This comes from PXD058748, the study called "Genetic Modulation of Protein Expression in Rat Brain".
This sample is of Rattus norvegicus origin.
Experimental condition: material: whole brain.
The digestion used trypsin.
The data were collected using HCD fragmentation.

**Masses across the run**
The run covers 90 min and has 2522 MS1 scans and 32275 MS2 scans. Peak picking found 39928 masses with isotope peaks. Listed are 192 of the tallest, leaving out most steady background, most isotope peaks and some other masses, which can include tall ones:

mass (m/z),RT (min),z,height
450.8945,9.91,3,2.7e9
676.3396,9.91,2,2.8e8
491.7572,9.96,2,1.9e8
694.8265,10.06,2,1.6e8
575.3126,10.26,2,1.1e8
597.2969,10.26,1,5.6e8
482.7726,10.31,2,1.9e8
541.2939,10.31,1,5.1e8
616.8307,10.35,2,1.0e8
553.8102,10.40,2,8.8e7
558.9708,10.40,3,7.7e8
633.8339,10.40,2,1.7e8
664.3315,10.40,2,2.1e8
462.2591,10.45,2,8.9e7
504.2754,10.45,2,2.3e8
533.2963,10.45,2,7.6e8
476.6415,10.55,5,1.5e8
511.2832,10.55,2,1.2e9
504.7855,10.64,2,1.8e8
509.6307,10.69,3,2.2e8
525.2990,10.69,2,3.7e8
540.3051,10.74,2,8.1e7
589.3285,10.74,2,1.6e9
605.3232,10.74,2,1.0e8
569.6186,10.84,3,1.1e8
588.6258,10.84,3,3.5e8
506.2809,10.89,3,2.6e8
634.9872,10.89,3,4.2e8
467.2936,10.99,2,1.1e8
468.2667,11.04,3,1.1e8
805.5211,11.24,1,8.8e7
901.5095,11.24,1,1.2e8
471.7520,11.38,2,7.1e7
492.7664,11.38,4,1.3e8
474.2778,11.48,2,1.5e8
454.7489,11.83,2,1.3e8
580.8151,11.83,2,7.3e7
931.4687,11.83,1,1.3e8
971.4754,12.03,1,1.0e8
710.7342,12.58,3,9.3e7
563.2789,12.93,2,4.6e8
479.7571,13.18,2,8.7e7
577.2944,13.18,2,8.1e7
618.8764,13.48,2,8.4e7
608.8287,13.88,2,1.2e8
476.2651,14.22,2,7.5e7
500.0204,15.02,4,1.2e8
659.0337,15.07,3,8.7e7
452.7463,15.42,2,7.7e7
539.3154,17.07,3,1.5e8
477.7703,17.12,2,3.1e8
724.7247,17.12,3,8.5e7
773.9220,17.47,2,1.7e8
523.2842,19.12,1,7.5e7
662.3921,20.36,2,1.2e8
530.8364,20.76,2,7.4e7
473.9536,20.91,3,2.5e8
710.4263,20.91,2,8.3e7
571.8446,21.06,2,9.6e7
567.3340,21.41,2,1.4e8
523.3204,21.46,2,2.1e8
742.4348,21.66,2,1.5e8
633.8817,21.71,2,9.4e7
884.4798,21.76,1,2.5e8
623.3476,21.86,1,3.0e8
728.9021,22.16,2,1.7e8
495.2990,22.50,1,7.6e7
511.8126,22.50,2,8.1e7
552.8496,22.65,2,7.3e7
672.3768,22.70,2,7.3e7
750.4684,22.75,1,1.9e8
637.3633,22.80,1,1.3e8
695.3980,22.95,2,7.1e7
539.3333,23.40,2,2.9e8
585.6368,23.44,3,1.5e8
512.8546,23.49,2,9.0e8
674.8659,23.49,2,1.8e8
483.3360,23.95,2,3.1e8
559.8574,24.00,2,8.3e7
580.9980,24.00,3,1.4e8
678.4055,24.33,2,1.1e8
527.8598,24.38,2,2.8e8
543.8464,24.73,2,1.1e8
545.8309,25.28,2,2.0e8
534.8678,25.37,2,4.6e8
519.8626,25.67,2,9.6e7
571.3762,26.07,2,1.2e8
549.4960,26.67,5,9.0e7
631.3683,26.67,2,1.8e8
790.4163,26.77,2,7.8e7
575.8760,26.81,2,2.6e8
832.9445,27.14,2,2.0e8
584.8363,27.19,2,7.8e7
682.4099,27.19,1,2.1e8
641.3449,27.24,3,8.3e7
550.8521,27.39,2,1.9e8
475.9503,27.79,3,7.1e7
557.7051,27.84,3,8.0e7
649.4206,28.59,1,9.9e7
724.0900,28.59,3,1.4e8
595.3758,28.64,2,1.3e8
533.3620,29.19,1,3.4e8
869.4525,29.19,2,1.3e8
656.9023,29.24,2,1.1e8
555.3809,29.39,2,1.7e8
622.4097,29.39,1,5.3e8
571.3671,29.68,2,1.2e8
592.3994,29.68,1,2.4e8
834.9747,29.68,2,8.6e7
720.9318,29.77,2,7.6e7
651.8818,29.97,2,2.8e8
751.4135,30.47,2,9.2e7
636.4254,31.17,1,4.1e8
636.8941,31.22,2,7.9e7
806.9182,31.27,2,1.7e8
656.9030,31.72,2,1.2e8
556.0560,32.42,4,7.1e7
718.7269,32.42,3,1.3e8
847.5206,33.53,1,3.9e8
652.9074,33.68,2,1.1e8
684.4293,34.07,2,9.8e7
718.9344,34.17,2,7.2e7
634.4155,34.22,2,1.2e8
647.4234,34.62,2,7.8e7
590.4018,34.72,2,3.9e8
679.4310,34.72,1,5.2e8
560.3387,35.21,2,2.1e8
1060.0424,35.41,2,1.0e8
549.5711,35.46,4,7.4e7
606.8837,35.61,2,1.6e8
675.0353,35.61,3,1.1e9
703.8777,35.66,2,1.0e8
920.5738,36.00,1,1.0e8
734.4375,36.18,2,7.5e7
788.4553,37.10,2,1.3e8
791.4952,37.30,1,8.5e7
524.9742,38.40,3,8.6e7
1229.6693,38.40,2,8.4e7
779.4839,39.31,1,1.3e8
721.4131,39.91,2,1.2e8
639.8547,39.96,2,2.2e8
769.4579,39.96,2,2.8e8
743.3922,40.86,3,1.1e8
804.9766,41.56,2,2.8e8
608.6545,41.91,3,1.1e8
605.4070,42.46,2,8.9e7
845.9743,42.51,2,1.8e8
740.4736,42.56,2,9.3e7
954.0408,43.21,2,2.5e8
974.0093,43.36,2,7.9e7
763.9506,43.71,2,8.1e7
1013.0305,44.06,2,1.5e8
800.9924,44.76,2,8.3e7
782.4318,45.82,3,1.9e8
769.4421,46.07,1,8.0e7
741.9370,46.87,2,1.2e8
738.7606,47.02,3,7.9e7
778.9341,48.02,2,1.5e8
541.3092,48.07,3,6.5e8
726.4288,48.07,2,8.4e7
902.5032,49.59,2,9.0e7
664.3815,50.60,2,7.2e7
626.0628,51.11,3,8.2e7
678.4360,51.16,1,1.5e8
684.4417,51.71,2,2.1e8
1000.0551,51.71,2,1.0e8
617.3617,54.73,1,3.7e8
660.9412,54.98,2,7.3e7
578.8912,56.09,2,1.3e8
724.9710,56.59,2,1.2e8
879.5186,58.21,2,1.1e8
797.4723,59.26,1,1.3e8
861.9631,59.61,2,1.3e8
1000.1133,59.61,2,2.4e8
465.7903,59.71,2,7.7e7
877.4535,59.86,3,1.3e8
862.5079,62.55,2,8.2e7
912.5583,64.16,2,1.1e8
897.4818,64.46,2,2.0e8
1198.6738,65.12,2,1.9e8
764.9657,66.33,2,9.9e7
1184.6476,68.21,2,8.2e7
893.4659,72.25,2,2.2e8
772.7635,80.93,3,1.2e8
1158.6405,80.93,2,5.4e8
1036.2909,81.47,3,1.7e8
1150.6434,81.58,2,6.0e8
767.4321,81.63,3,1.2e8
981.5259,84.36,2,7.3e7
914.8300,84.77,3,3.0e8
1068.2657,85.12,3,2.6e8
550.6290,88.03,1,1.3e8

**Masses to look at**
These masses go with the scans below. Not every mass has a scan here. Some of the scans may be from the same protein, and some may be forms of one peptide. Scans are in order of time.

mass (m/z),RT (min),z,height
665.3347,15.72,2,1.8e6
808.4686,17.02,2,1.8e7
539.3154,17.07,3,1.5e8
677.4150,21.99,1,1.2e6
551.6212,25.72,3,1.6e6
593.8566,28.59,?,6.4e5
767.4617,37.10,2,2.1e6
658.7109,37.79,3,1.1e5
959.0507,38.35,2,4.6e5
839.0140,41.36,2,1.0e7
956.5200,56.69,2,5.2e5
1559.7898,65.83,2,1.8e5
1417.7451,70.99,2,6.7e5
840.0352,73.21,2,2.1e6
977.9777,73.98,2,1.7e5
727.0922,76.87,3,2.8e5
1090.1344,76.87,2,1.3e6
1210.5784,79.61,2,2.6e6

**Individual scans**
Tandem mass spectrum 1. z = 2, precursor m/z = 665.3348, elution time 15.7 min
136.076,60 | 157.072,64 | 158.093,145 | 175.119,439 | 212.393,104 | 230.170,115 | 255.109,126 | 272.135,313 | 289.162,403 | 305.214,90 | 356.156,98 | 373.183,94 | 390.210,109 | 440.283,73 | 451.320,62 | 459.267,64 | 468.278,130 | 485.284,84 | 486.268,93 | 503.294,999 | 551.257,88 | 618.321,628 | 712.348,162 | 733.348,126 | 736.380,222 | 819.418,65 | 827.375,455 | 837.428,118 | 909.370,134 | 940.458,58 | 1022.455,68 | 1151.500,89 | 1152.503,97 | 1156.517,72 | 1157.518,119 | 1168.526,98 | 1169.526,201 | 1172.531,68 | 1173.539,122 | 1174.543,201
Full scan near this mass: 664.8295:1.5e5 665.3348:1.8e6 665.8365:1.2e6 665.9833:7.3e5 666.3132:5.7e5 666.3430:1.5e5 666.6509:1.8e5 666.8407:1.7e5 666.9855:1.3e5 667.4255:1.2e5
Top candidate: [TMTpro]-YEDDITNR (firm)
Source protein: Vacuolar protein sorting 13 homolog A (Vps13a, A0A8I5ZVN0)
Annotation:
  136.076 immonium Y
  158.093 y1-NH3
  175.119 y1
  272.135 y2-NH3
  289.162 y2
  305.214 tag ion
  373.183 y3-NH3
  390.210 y3
  440.283 a1
  468.278 b1
  485.284 y4-H2O
  486.268 y4-NH3
  503.294 y4
  618.321 y5
  712.348 b3
  733.348 y6
  827.375 b4
  940.458 b5

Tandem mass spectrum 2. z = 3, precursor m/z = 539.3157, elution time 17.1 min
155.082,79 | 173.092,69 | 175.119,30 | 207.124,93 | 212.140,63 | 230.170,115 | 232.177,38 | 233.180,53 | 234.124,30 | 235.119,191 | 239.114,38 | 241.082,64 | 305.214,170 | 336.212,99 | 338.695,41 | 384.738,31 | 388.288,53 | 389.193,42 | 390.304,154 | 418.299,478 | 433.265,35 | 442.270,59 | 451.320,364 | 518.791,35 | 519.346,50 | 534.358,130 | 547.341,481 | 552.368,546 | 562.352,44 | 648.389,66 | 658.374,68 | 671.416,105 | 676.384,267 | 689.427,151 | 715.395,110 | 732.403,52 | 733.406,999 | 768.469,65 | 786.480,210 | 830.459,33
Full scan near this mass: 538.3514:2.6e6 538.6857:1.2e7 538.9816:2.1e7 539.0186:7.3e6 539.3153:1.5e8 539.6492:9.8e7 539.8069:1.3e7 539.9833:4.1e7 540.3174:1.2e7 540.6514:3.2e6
Top candidate: [TMTpro]-LEEGPPHTK[TMTpro] (firm)
Source protein: Solute carrier family 12 member 5 (Slc12a5, Q63633) (or a close relative)
Annotation:
  155.082 internal-GP
  207.124 internal-PH-CO
  235.119 internal-PH
  239.114 internal-HT
  305.214 tag ion
  336.212 y3-H2O^2
  384.738 y4-H2O^2
  389.193 internal-GPPH
  390.304 a1
  418.299 b1
  433.265 y5-H2O^2
  442.270 y5^2
  451.320 y1
  519.346 a2
  534.358 y2-H2O
  547.341 b2
  552.368 y2
  648.389 a3
  658.374 b3-H2O
  671.416 y3-H2O
  676.384 b3
  689.427 y3
  715.395 b4-H2O
  733.406 b4
  768.469 y4-H2O
  786.480 y4
  830.459 b5

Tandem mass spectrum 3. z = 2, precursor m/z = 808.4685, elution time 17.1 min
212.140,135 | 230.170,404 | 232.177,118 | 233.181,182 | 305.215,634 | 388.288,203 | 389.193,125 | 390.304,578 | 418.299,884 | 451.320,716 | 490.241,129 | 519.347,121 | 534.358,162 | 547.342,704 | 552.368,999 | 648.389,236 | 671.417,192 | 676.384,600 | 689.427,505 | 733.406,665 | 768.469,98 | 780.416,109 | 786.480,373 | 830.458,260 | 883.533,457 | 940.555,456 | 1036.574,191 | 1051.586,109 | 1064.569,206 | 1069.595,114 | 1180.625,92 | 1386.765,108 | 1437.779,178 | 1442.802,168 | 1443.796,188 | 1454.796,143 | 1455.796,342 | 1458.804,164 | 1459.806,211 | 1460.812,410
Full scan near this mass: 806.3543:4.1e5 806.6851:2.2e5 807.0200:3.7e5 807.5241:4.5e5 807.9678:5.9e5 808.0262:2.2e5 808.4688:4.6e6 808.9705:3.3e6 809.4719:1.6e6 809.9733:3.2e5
Same neutral mass as scan 2, in a different charge state and at about the same time. Shared peaks include scan 2's b2, b3, b4, b5, y1, y2, y3 and y4.
Top candidate: [TMTpro]-LEEGPPHTK[TMTpro] (firm)
Source protein: Solute carrier family 12 member 5 (Slc12a5, Q63633) (or a close relative)
Annotation:
  305.215 tag ion
  389.193 internal-GPPH
  390.304 a1
  418.299 b1
  451.320 y1
  519.347 a2
  534.358 y2-H2O
  547.342 b2
  552.368 y2
  648.389 a3
  671.417 y3-H2O
  676.384 b3
  689.427 y3
  733.406 b4
  768.469 y4-H2O
  786.480 y4
  830.458 b5
  883.533 y5
  940.555 y6
  1036.574 a7
  1051.586 y7-H2O
  1064.569 b7
  1069.595 y7
  1180.625 y8-H2O

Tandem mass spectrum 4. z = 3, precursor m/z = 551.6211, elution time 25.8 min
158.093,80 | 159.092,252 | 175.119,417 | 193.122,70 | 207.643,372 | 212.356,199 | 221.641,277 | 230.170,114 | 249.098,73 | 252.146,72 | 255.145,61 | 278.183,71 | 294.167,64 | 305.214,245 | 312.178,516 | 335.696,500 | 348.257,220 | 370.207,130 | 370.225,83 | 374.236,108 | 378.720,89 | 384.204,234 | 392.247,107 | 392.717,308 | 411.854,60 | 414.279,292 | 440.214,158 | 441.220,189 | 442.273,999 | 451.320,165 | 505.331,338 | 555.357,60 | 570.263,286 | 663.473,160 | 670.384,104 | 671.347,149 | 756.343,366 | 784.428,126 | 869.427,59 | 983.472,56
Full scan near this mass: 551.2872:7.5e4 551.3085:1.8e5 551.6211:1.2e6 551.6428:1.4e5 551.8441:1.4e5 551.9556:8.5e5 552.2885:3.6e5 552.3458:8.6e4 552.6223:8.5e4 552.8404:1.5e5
Top candidate: [TMTpro]-HLDNLWEEHR (firm)
Source protein: E3 ubiquitin-protein ligase RNF14 (Rnf14, A6J3G1)
Annotation:
  158.093 y1-NH3
  159.092 immonium W
  175.119 y1
  221.641 b1^2
  278.183 b2^2
  294.167 y2-H2O
  305.214 tag ion
  312.178 y2
  335.696 b3^2
  384.204 b4-NH3^2
  392.717 b4^2
  414.279 a1
  441.220 y3
  442.273 b1
  555.357 b2
  570.263 y4
  670.384 b3
  671.347 b8^2
  756.343 y5
  784.428 b4
  869.427 y6
  983.472 y7

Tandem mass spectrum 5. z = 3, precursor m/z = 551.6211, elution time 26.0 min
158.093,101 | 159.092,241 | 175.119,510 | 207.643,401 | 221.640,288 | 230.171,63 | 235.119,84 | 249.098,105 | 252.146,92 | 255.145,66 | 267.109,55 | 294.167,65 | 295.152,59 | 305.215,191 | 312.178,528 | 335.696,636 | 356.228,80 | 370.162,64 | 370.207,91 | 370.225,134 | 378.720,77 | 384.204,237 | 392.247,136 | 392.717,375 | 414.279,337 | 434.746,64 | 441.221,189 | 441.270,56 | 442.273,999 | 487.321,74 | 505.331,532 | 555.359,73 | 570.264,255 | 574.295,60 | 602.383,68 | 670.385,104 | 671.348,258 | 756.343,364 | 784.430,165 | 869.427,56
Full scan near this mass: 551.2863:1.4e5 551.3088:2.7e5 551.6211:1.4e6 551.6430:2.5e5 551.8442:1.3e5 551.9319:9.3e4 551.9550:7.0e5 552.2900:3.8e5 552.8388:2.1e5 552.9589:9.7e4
The same precursor as scan 4 and at about the same time. The peaks in common include scan 4's b4^2, b8^2, y1, y2, y3, y4, y5 and y6.
Top candidate: [TMTpro]-HLDNLWEEHR (firm)
Source protein: E3 ubiquitin-protein ligase RNF14 (Rnf14, A6J3G1)
Annotation:
  158.093 y1-NH3
  159.092 immonium W
  175.119 y1
  221.640 b1^2
  249.098 internal-EH-H2O
  267.109 internal-EH
  294.167 y2-H2O
  295.152 y2-NH3
  305.215 tag ion
  312.178 y2
  335.696 b3^2
  370.162 y5-NH3^2
  384.204 b4-NH3^2
  392.717 b4^2
  414.279 a1
  441.221 y3
  442.273 b1
  555.359 b2
  570.264 y4
  670.385 b3
  671.348 b8^2
  756.343 y5
  784.430 b4
  869.427 y6

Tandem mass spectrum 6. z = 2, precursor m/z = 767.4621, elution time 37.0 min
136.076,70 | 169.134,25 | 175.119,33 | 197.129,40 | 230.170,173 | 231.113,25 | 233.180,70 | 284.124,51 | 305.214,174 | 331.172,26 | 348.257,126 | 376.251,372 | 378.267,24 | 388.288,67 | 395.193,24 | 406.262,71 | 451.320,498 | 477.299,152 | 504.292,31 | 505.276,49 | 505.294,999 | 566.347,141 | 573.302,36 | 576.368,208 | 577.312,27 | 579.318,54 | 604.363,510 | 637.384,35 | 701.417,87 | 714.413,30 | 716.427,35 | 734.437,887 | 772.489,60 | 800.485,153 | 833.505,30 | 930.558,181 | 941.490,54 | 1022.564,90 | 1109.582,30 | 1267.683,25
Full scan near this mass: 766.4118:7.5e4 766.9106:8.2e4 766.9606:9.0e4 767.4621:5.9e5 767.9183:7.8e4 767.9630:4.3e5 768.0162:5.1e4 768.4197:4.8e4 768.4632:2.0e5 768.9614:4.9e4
Top candidate: [TMTpro]-AEVPVPADK[TMTpro] (firm)
Source protein: Angel homolog 2 (Angel2, F1LT13)
Annotation:
  169.134 internal-VP-CO
  197.129 internal-VP
  284.124 internal-PAD
  305.214 tag ion
  348.257 a1
  376.251 b1
  451.320 y1
  477.299 a2
  505.294 b2
  566.347 y2
  576.368 a3
  604.363 b3
  637.384 y3
  701.417 b4
  716.427 y4-H2O
  734.437 y4
  772.489 a5
  800.485 b5
  833.505 y5
  930.558 y6

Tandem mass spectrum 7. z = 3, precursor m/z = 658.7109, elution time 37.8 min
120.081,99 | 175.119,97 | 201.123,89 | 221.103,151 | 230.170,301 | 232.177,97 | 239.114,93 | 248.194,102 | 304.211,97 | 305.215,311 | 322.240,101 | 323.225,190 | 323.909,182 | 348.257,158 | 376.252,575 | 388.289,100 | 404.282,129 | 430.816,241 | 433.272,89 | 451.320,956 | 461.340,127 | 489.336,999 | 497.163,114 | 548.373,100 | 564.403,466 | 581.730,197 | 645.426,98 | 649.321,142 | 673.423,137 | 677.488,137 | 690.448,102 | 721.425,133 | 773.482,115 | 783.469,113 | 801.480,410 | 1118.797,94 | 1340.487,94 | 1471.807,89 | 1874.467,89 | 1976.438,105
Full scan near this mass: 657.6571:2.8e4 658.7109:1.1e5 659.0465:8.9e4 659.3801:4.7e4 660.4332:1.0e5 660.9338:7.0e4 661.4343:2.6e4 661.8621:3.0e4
Top candidate: [TMTpro]-ALPSQHEDDILK[TMTpro] (firm)
Source protein: Cytochrome P450 4F4 (Cyp4f4, P51869)
Annotation:
  305.215 tag ion
  348.257 a1
  376.252 b1
  451.320 y1
  461.340 a2
  489.336 b2
  497.163 internal-HEDD
  564.403 y2
  645.426 a4
  649.321 b9^2
  673.423 b4
  677.488 y3
  773.482 a5
  783.469 b5-H2O
  801.480 b5

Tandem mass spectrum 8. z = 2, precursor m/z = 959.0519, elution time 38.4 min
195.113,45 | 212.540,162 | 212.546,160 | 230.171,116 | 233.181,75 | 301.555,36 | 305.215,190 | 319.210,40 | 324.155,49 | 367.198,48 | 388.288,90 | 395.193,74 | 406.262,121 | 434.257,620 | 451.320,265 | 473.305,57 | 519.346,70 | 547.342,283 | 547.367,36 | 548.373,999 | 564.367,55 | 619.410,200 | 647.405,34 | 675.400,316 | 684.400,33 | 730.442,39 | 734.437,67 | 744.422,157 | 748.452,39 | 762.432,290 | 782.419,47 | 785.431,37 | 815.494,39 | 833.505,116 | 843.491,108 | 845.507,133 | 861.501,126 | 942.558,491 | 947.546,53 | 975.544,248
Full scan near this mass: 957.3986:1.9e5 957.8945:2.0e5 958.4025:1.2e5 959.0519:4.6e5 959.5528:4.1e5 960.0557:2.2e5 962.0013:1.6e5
Top candidate: [TMTpro]-ELQSVNPPEAPK[TMTpro] (firm)
Source protein: G-patch domain and KOW motifs-containing protein (Gpkow, G3V8Z3)
Annotation:
  195.113 internal-PP
  305.215 tag ion
  324.155 internal-PPE
  395.193 internal-PPEA
  406.262 a1
  434.257 b1
  451.320 y1
  519.346 a2
  547.342 b2
  548.373 y2
  619.410 y3
  647.405 a3
  675.400 b3
  730.442 y4-H2O
  734.437 a4
  744.422 b4-H2O
  748.452 y4
  762.432 b4
  833.505 a5
  843.491 b5-H2O
  845.507 y5
  861.501 b5
  942.558 y6
  947.546 a6
  975.544 b6

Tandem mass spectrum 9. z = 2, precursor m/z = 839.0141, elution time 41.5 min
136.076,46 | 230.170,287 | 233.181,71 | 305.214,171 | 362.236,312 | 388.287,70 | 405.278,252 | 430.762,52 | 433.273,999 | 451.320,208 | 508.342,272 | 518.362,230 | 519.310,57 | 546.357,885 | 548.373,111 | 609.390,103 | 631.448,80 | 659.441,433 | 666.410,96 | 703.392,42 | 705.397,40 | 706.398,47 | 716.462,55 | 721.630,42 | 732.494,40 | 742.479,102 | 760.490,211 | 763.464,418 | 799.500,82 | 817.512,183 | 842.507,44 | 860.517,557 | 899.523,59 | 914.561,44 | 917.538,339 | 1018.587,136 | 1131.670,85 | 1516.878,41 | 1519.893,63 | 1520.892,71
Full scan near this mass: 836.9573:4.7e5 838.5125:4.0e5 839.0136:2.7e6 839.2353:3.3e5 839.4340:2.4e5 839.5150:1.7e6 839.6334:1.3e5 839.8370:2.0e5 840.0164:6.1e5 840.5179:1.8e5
Top candidate: [TMTpro]-GAILTGPPGTGK[TMTpro] (firm)
Source protein: AFG3 like matrix AAA peptidase subunit 2 (Afg3l2, F1LN92)
Annotation:
  305.214 tag ion
  362.236 b1
  405.278 a2
  430.762 y6^2
  433.273 b2
  451.320 y1
  508.342 y2
  518.362 a3
  546.357 b3
  609.390 y3
  631.448 a4
  659.441 b4
  666.410 y4
  732.494 a5
  742.479 b5-H2O
  760.490 b5
  763.464 y5
  799.500 b6-H2O
  817.512 b6
  842.507 y6-H2O
  860.517 y6
  899.523 y7-H2O
  914.561 b7
  917.538 y7
  1018.587 y8
  1131.670 y9

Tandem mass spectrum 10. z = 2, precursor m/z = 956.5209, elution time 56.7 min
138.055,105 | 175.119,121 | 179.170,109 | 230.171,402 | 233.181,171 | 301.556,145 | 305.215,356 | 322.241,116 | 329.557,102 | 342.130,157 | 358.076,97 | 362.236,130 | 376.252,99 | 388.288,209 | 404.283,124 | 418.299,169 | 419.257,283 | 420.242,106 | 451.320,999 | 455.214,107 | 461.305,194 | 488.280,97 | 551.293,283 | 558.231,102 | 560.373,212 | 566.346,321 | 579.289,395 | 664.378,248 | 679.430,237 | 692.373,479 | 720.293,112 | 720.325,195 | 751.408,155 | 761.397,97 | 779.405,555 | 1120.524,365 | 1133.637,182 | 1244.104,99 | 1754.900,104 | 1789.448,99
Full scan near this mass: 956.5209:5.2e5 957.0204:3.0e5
Top candidate: [TMTpro]-NC[Carbamidomethyl]LSPEDIIDK[TMTpro] (firm)
Source protein: Trafficking protein particle complex subunit 9 (Trappc9, E9PU02)
Annotation:
  305.215 tag ion
  342.130 internal-PED
  419.257 b1
  451.320 y1
  455.214 internal-PEDI
  551.293 a2
  566.346 y2
  579.289 b2
  664.378 a3
  679.430 y3
  692.373 b3
  751.408 a4
  761.397 b4-H2O
  779.405 b4
  1120.524 b7
  1133.637 y7

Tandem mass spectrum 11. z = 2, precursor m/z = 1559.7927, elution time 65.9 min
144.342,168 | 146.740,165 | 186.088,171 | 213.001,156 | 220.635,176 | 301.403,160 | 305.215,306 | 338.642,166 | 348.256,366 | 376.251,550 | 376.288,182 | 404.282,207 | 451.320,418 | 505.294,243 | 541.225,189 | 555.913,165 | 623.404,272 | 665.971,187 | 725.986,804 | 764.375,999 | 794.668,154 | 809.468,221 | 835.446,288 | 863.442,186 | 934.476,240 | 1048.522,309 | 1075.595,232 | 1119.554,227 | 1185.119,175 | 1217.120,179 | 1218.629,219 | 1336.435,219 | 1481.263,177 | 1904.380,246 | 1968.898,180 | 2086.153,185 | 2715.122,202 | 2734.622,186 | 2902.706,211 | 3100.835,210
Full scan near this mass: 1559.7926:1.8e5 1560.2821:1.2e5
Top candidate: [TMTpro]-AEGSDVANAVLDGADC[Carbamidomethyl]IM[Oxidation]LSGETAK[TMTpro] (good)
Source protein: Pyruvate kinase PKM (Pkm, P11980)
Annotation:
  186.088 internal-AN
  305.215 tag ion
  348.256 a1
  376.251 b1
  451.320 y1
  505.294 b2
  623.404 y3
  764.375 b5
  809.468 y5
  835.446 a6
  863.442 b6
  934.476 b7
  1048.522 b8
  1119.554 b9
  1218.629 b10

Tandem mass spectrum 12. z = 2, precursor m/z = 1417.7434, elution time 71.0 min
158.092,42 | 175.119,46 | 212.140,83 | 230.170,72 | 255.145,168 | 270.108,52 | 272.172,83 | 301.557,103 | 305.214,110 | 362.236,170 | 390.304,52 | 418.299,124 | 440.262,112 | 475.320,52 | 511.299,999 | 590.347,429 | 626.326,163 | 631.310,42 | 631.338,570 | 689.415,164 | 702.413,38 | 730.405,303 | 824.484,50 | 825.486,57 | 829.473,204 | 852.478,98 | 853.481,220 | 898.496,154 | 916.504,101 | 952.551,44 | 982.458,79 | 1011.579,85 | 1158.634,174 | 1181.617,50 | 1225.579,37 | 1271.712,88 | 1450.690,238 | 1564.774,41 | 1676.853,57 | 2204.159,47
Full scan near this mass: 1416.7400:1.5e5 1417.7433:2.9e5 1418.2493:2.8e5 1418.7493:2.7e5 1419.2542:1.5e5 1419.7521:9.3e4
Top candidate: [TMTpro]-GPGDVVSIEILPGAAATPSGDDAPAPR (firm)
Source protein: Formin-like 1 (Fmnl1, A0A0G2JYU6)
Annotation:
  158.092 y1-NH3
  175.119 y1
  255.145 y2-NH3
  270.108 internal-PGD
  272.172 y2
  305.214 tag ion
  362.236 b1
  440.262 y4
  511.299 y5
  626.326 y6
  631.338 b4
  702.413 a5
  730.405 b5
  829.473 b6
  898.496 b7-H2O
  916.504 b7
  982.458 y10
  1011.579 b8-H2O
  1158.634 b9
  1225.579 y13
  1271.712 b10
  1450.690 y16
  1676.853 y18
  2204.159 y23

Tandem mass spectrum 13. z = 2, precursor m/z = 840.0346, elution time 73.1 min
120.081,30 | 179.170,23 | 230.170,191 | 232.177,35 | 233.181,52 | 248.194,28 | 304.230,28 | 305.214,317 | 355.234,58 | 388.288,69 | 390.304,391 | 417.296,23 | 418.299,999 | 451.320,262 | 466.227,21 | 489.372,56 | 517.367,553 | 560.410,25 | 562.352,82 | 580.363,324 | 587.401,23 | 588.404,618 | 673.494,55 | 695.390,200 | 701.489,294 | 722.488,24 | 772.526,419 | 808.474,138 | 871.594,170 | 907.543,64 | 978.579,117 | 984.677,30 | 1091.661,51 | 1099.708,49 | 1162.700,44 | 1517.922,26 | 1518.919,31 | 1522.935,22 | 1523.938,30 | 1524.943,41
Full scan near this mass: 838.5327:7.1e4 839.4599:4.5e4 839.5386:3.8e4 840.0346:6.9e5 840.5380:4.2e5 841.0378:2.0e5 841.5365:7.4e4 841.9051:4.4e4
Top candidate: [TMTpro]-LVAIAVIDEK[TMTpro] (firm)
Source protein: Protein disulfide-isomerase TMX3 (Tmx3, M0R402)
Annotation:
  305.214 tag ion
  355.234 internal-VAIA
  390.304 a1
  418.299 b1
  451.320 y1
  489.372 a2
  517.367 b2
  560.410 a3
  562.352 y2-H2O
  580.363 y2
  588.404 b3
  673.494 a4
  695.390 y3
  701.489 b4
  772.526 b5
  808.474 y4
  871.594 b6
  907.543 y5
  978.579 y6
  984.677 b7
  1091.661 y7
  1099.708 b8
  1162.700 y8

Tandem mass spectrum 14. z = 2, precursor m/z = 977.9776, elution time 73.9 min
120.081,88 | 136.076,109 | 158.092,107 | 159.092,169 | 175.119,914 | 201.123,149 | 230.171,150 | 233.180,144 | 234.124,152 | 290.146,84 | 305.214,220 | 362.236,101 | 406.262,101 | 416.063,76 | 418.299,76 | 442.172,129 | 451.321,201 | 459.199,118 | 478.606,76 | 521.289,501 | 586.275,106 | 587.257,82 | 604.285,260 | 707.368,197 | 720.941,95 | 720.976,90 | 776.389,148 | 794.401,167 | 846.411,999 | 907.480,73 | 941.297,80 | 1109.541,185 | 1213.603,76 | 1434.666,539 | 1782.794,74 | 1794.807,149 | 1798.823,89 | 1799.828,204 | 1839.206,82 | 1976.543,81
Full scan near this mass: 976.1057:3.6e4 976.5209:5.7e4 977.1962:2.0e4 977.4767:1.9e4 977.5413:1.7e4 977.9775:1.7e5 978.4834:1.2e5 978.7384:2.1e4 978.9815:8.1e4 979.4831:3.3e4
Top candidate: [TMTpro]-TDWSLSDLEQWDR (firm)
Source protein: Phosphatidylinositol 3-kinase regulatory subunit beta (Pik3r2, Q63788)
Annotation:
  158.092 y1-NH3
  159.092 immonium W
  175.119 y1
  201.123 internal-SL
  290.146 y2
  305.214 tag ion
  406.262 b1
  459.199 y3-NH3
  521.289 b2
  586.275 y4-H2O
  587.257 y4-NH3
  604.285 y4
  707.368 b3
  776.389 b4-H2O
  794.401 b4
  846.411 y6
  907.480 b5
  1109.541 b7
  1434.666 y11

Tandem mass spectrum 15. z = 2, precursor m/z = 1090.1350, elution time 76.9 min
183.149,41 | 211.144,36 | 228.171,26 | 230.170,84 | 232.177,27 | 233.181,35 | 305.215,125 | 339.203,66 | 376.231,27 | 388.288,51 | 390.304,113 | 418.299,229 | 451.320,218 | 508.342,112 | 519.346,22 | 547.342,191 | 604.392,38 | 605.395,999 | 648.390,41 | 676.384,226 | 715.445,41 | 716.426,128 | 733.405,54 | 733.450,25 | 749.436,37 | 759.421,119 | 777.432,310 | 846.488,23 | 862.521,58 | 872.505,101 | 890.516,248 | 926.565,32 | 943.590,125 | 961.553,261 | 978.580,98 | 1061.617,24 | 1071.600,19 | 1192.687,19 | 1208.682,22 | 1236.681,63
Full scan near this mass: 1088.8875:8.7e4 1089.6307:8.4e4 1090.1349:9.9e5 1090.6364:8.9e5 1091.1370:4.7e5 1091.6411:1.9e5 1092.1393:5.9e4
Top candidate: [TMTpro]-LEETLAQFPLQPGK[TMTpro] (firm)
Source protein: Trafficking protein particle complex subunit 9 (Trappc9, E9PU02)
Annotation:
  183.149 internal-PL-CO
  211.144 internal-PL
  305.215 tag ion
  339.203 internal-PLQ
  390.304 a1
  418.299 b1
  451.320 y1
  508.342 y2
  519.346 a2
  547.342 b2
  605.395 y3
  648.390 a3
  676.384 b3
  715.445 y4-H2O
  716.426 y4-NH3
  733.450 y4
  749.436 a4
  759.421 b4-H2O
  777.432 b4
  862.521 a5
  872.505 b5-H2O
  890.516 b5
  926.565 y6-NH3
  943.590 y6
  961.553 b6
  1071.600 b7-H2O
  1208.682 a8
  1236.681 b8

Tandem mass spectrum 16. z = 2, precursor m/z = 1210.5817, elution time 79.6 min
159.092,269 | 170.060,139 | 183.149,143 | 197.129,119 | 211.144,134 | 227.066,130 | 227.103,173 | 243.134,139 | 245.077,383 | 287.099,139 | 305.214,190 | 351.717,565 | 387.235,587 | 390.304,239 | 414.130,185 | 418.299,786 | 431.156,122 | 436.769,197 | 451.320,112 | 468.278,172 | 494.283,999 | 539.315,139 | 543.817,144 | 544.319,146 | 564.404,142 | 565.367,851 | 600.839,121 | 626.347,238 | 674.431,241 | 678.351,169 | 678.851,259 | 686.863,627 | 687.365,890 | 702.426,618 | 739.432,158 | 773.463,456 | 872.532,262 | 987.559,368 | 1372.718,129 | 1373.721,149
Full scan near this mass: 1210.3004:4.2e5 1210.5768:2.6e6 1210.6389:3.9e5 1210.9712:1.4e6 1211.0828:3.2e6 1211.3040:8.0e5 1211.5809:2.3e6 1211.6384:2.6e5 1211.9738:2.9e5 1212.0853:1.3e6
Top candidate: [TMTpro]-LFHAVDVNGDIWEDEIED (good)
Source protein: E3 ubiquitin-protein ligase RNF14 (Rnf14, A6J3G1)
Annotation:
  159.092 immonium W
  243.134 internal-EI
  245.077 y2-H2O
  287.099 internal-NGD
  305.214 tag ion
  390.304 a1
  418.299 b1
  431.156 internal-WED
  565.367 b2
  674.431 a3
  678.351 b10-NH3^2
  678.851 b10-NH3^2 isotope
  686.863 b10^2
  687.365 b10^2 isotope
  702.426 b3
  773.463 b4
  872.532 b5
  987.559 b6
  1372.718 b10
  1373.721 b10 isotope

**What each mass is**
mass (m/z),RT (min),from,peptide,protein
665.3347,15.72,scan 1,[TMTpro]-YEDDITNR,Vps13a
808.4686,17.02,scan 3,[TMTpro]-LEEGPPHTK[TMTpro],Slc12a5 (or a close relative)
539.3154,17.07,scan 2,[TMTpro]-LEEGPPHTK[TMTpro],Slc12a5 (or a close relative)
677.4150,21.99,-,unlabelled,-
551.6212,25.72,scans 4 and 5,[TMTpro]-HLDNLWEEHR,Rnf14
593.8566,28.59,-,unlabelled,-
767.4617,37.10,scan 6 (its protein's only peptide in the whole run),[TMTpro]-AEVPVPADK[TMTpro],Angel2 (rests on one peptide)
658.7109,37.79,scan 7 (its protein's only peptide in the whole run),[TMTpro]-ALPSQHEDDILK[TMTpro],Cyp4f4 (rests on one peptide)
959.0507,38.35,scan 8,[TMTpro]-ELQSVNPPEAPK[TMTpro],Gpkow
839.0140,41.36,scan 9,[TMTpro]-GAILTGPPGTGK[TMTpro],Afg3l2
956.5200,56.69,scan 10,[TMTpro]-NC[Carbamidomethyl]LSPEDIIDK[TMTpro],Trappc9
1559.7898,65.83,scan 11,[TMTpro]-AEGSDVANAVLDGADC[Carbamidomethyl]IM[Oxidation]LSGETAK[TMTpro],Pkm
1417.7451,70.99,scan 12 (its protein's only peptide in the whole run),[TMTpro]-GPGDVVSIEILPGAAATPSGDDAPAPR,Fmnl1 (rests on one peptide)
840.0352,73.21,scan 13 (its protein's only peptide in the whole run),[TMTpro]-LVAIAVIDEK[TMTpro],Tmx3 (rests on one peptide)
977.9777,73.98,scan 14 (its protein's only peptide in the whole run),[TMTpro]-TDWSLSDLEQWDR,Pik3r2 (rests on one peptide)
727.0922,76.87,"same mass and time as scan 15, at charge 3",[TMTpro]-LEETLAQFPLQPGK[TMTpro],Trappc9
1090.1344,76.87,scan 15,[TMTpro]-LEETLAQFPLQPGK[TMTpro],Trappc9
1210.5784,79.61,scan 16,[TMTpro]-LFHAVDVNGDIWEDEIED,Rnf14

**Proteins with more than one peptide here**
- Scans 4, 5 and 16: 2 peptides of E3 ubiquitin-protein ligase RNF14 (Rnf14, A6J3G1). These scans cover residues 109-118 and 462-479 of its 479 residues.
- Scans 10 and 15: 2 peptides of Trafficking protein particle complex subunit 9 (Trappc9, E9PU02). These scans cover residues 307-317 and 762-775 of its 1139 residues.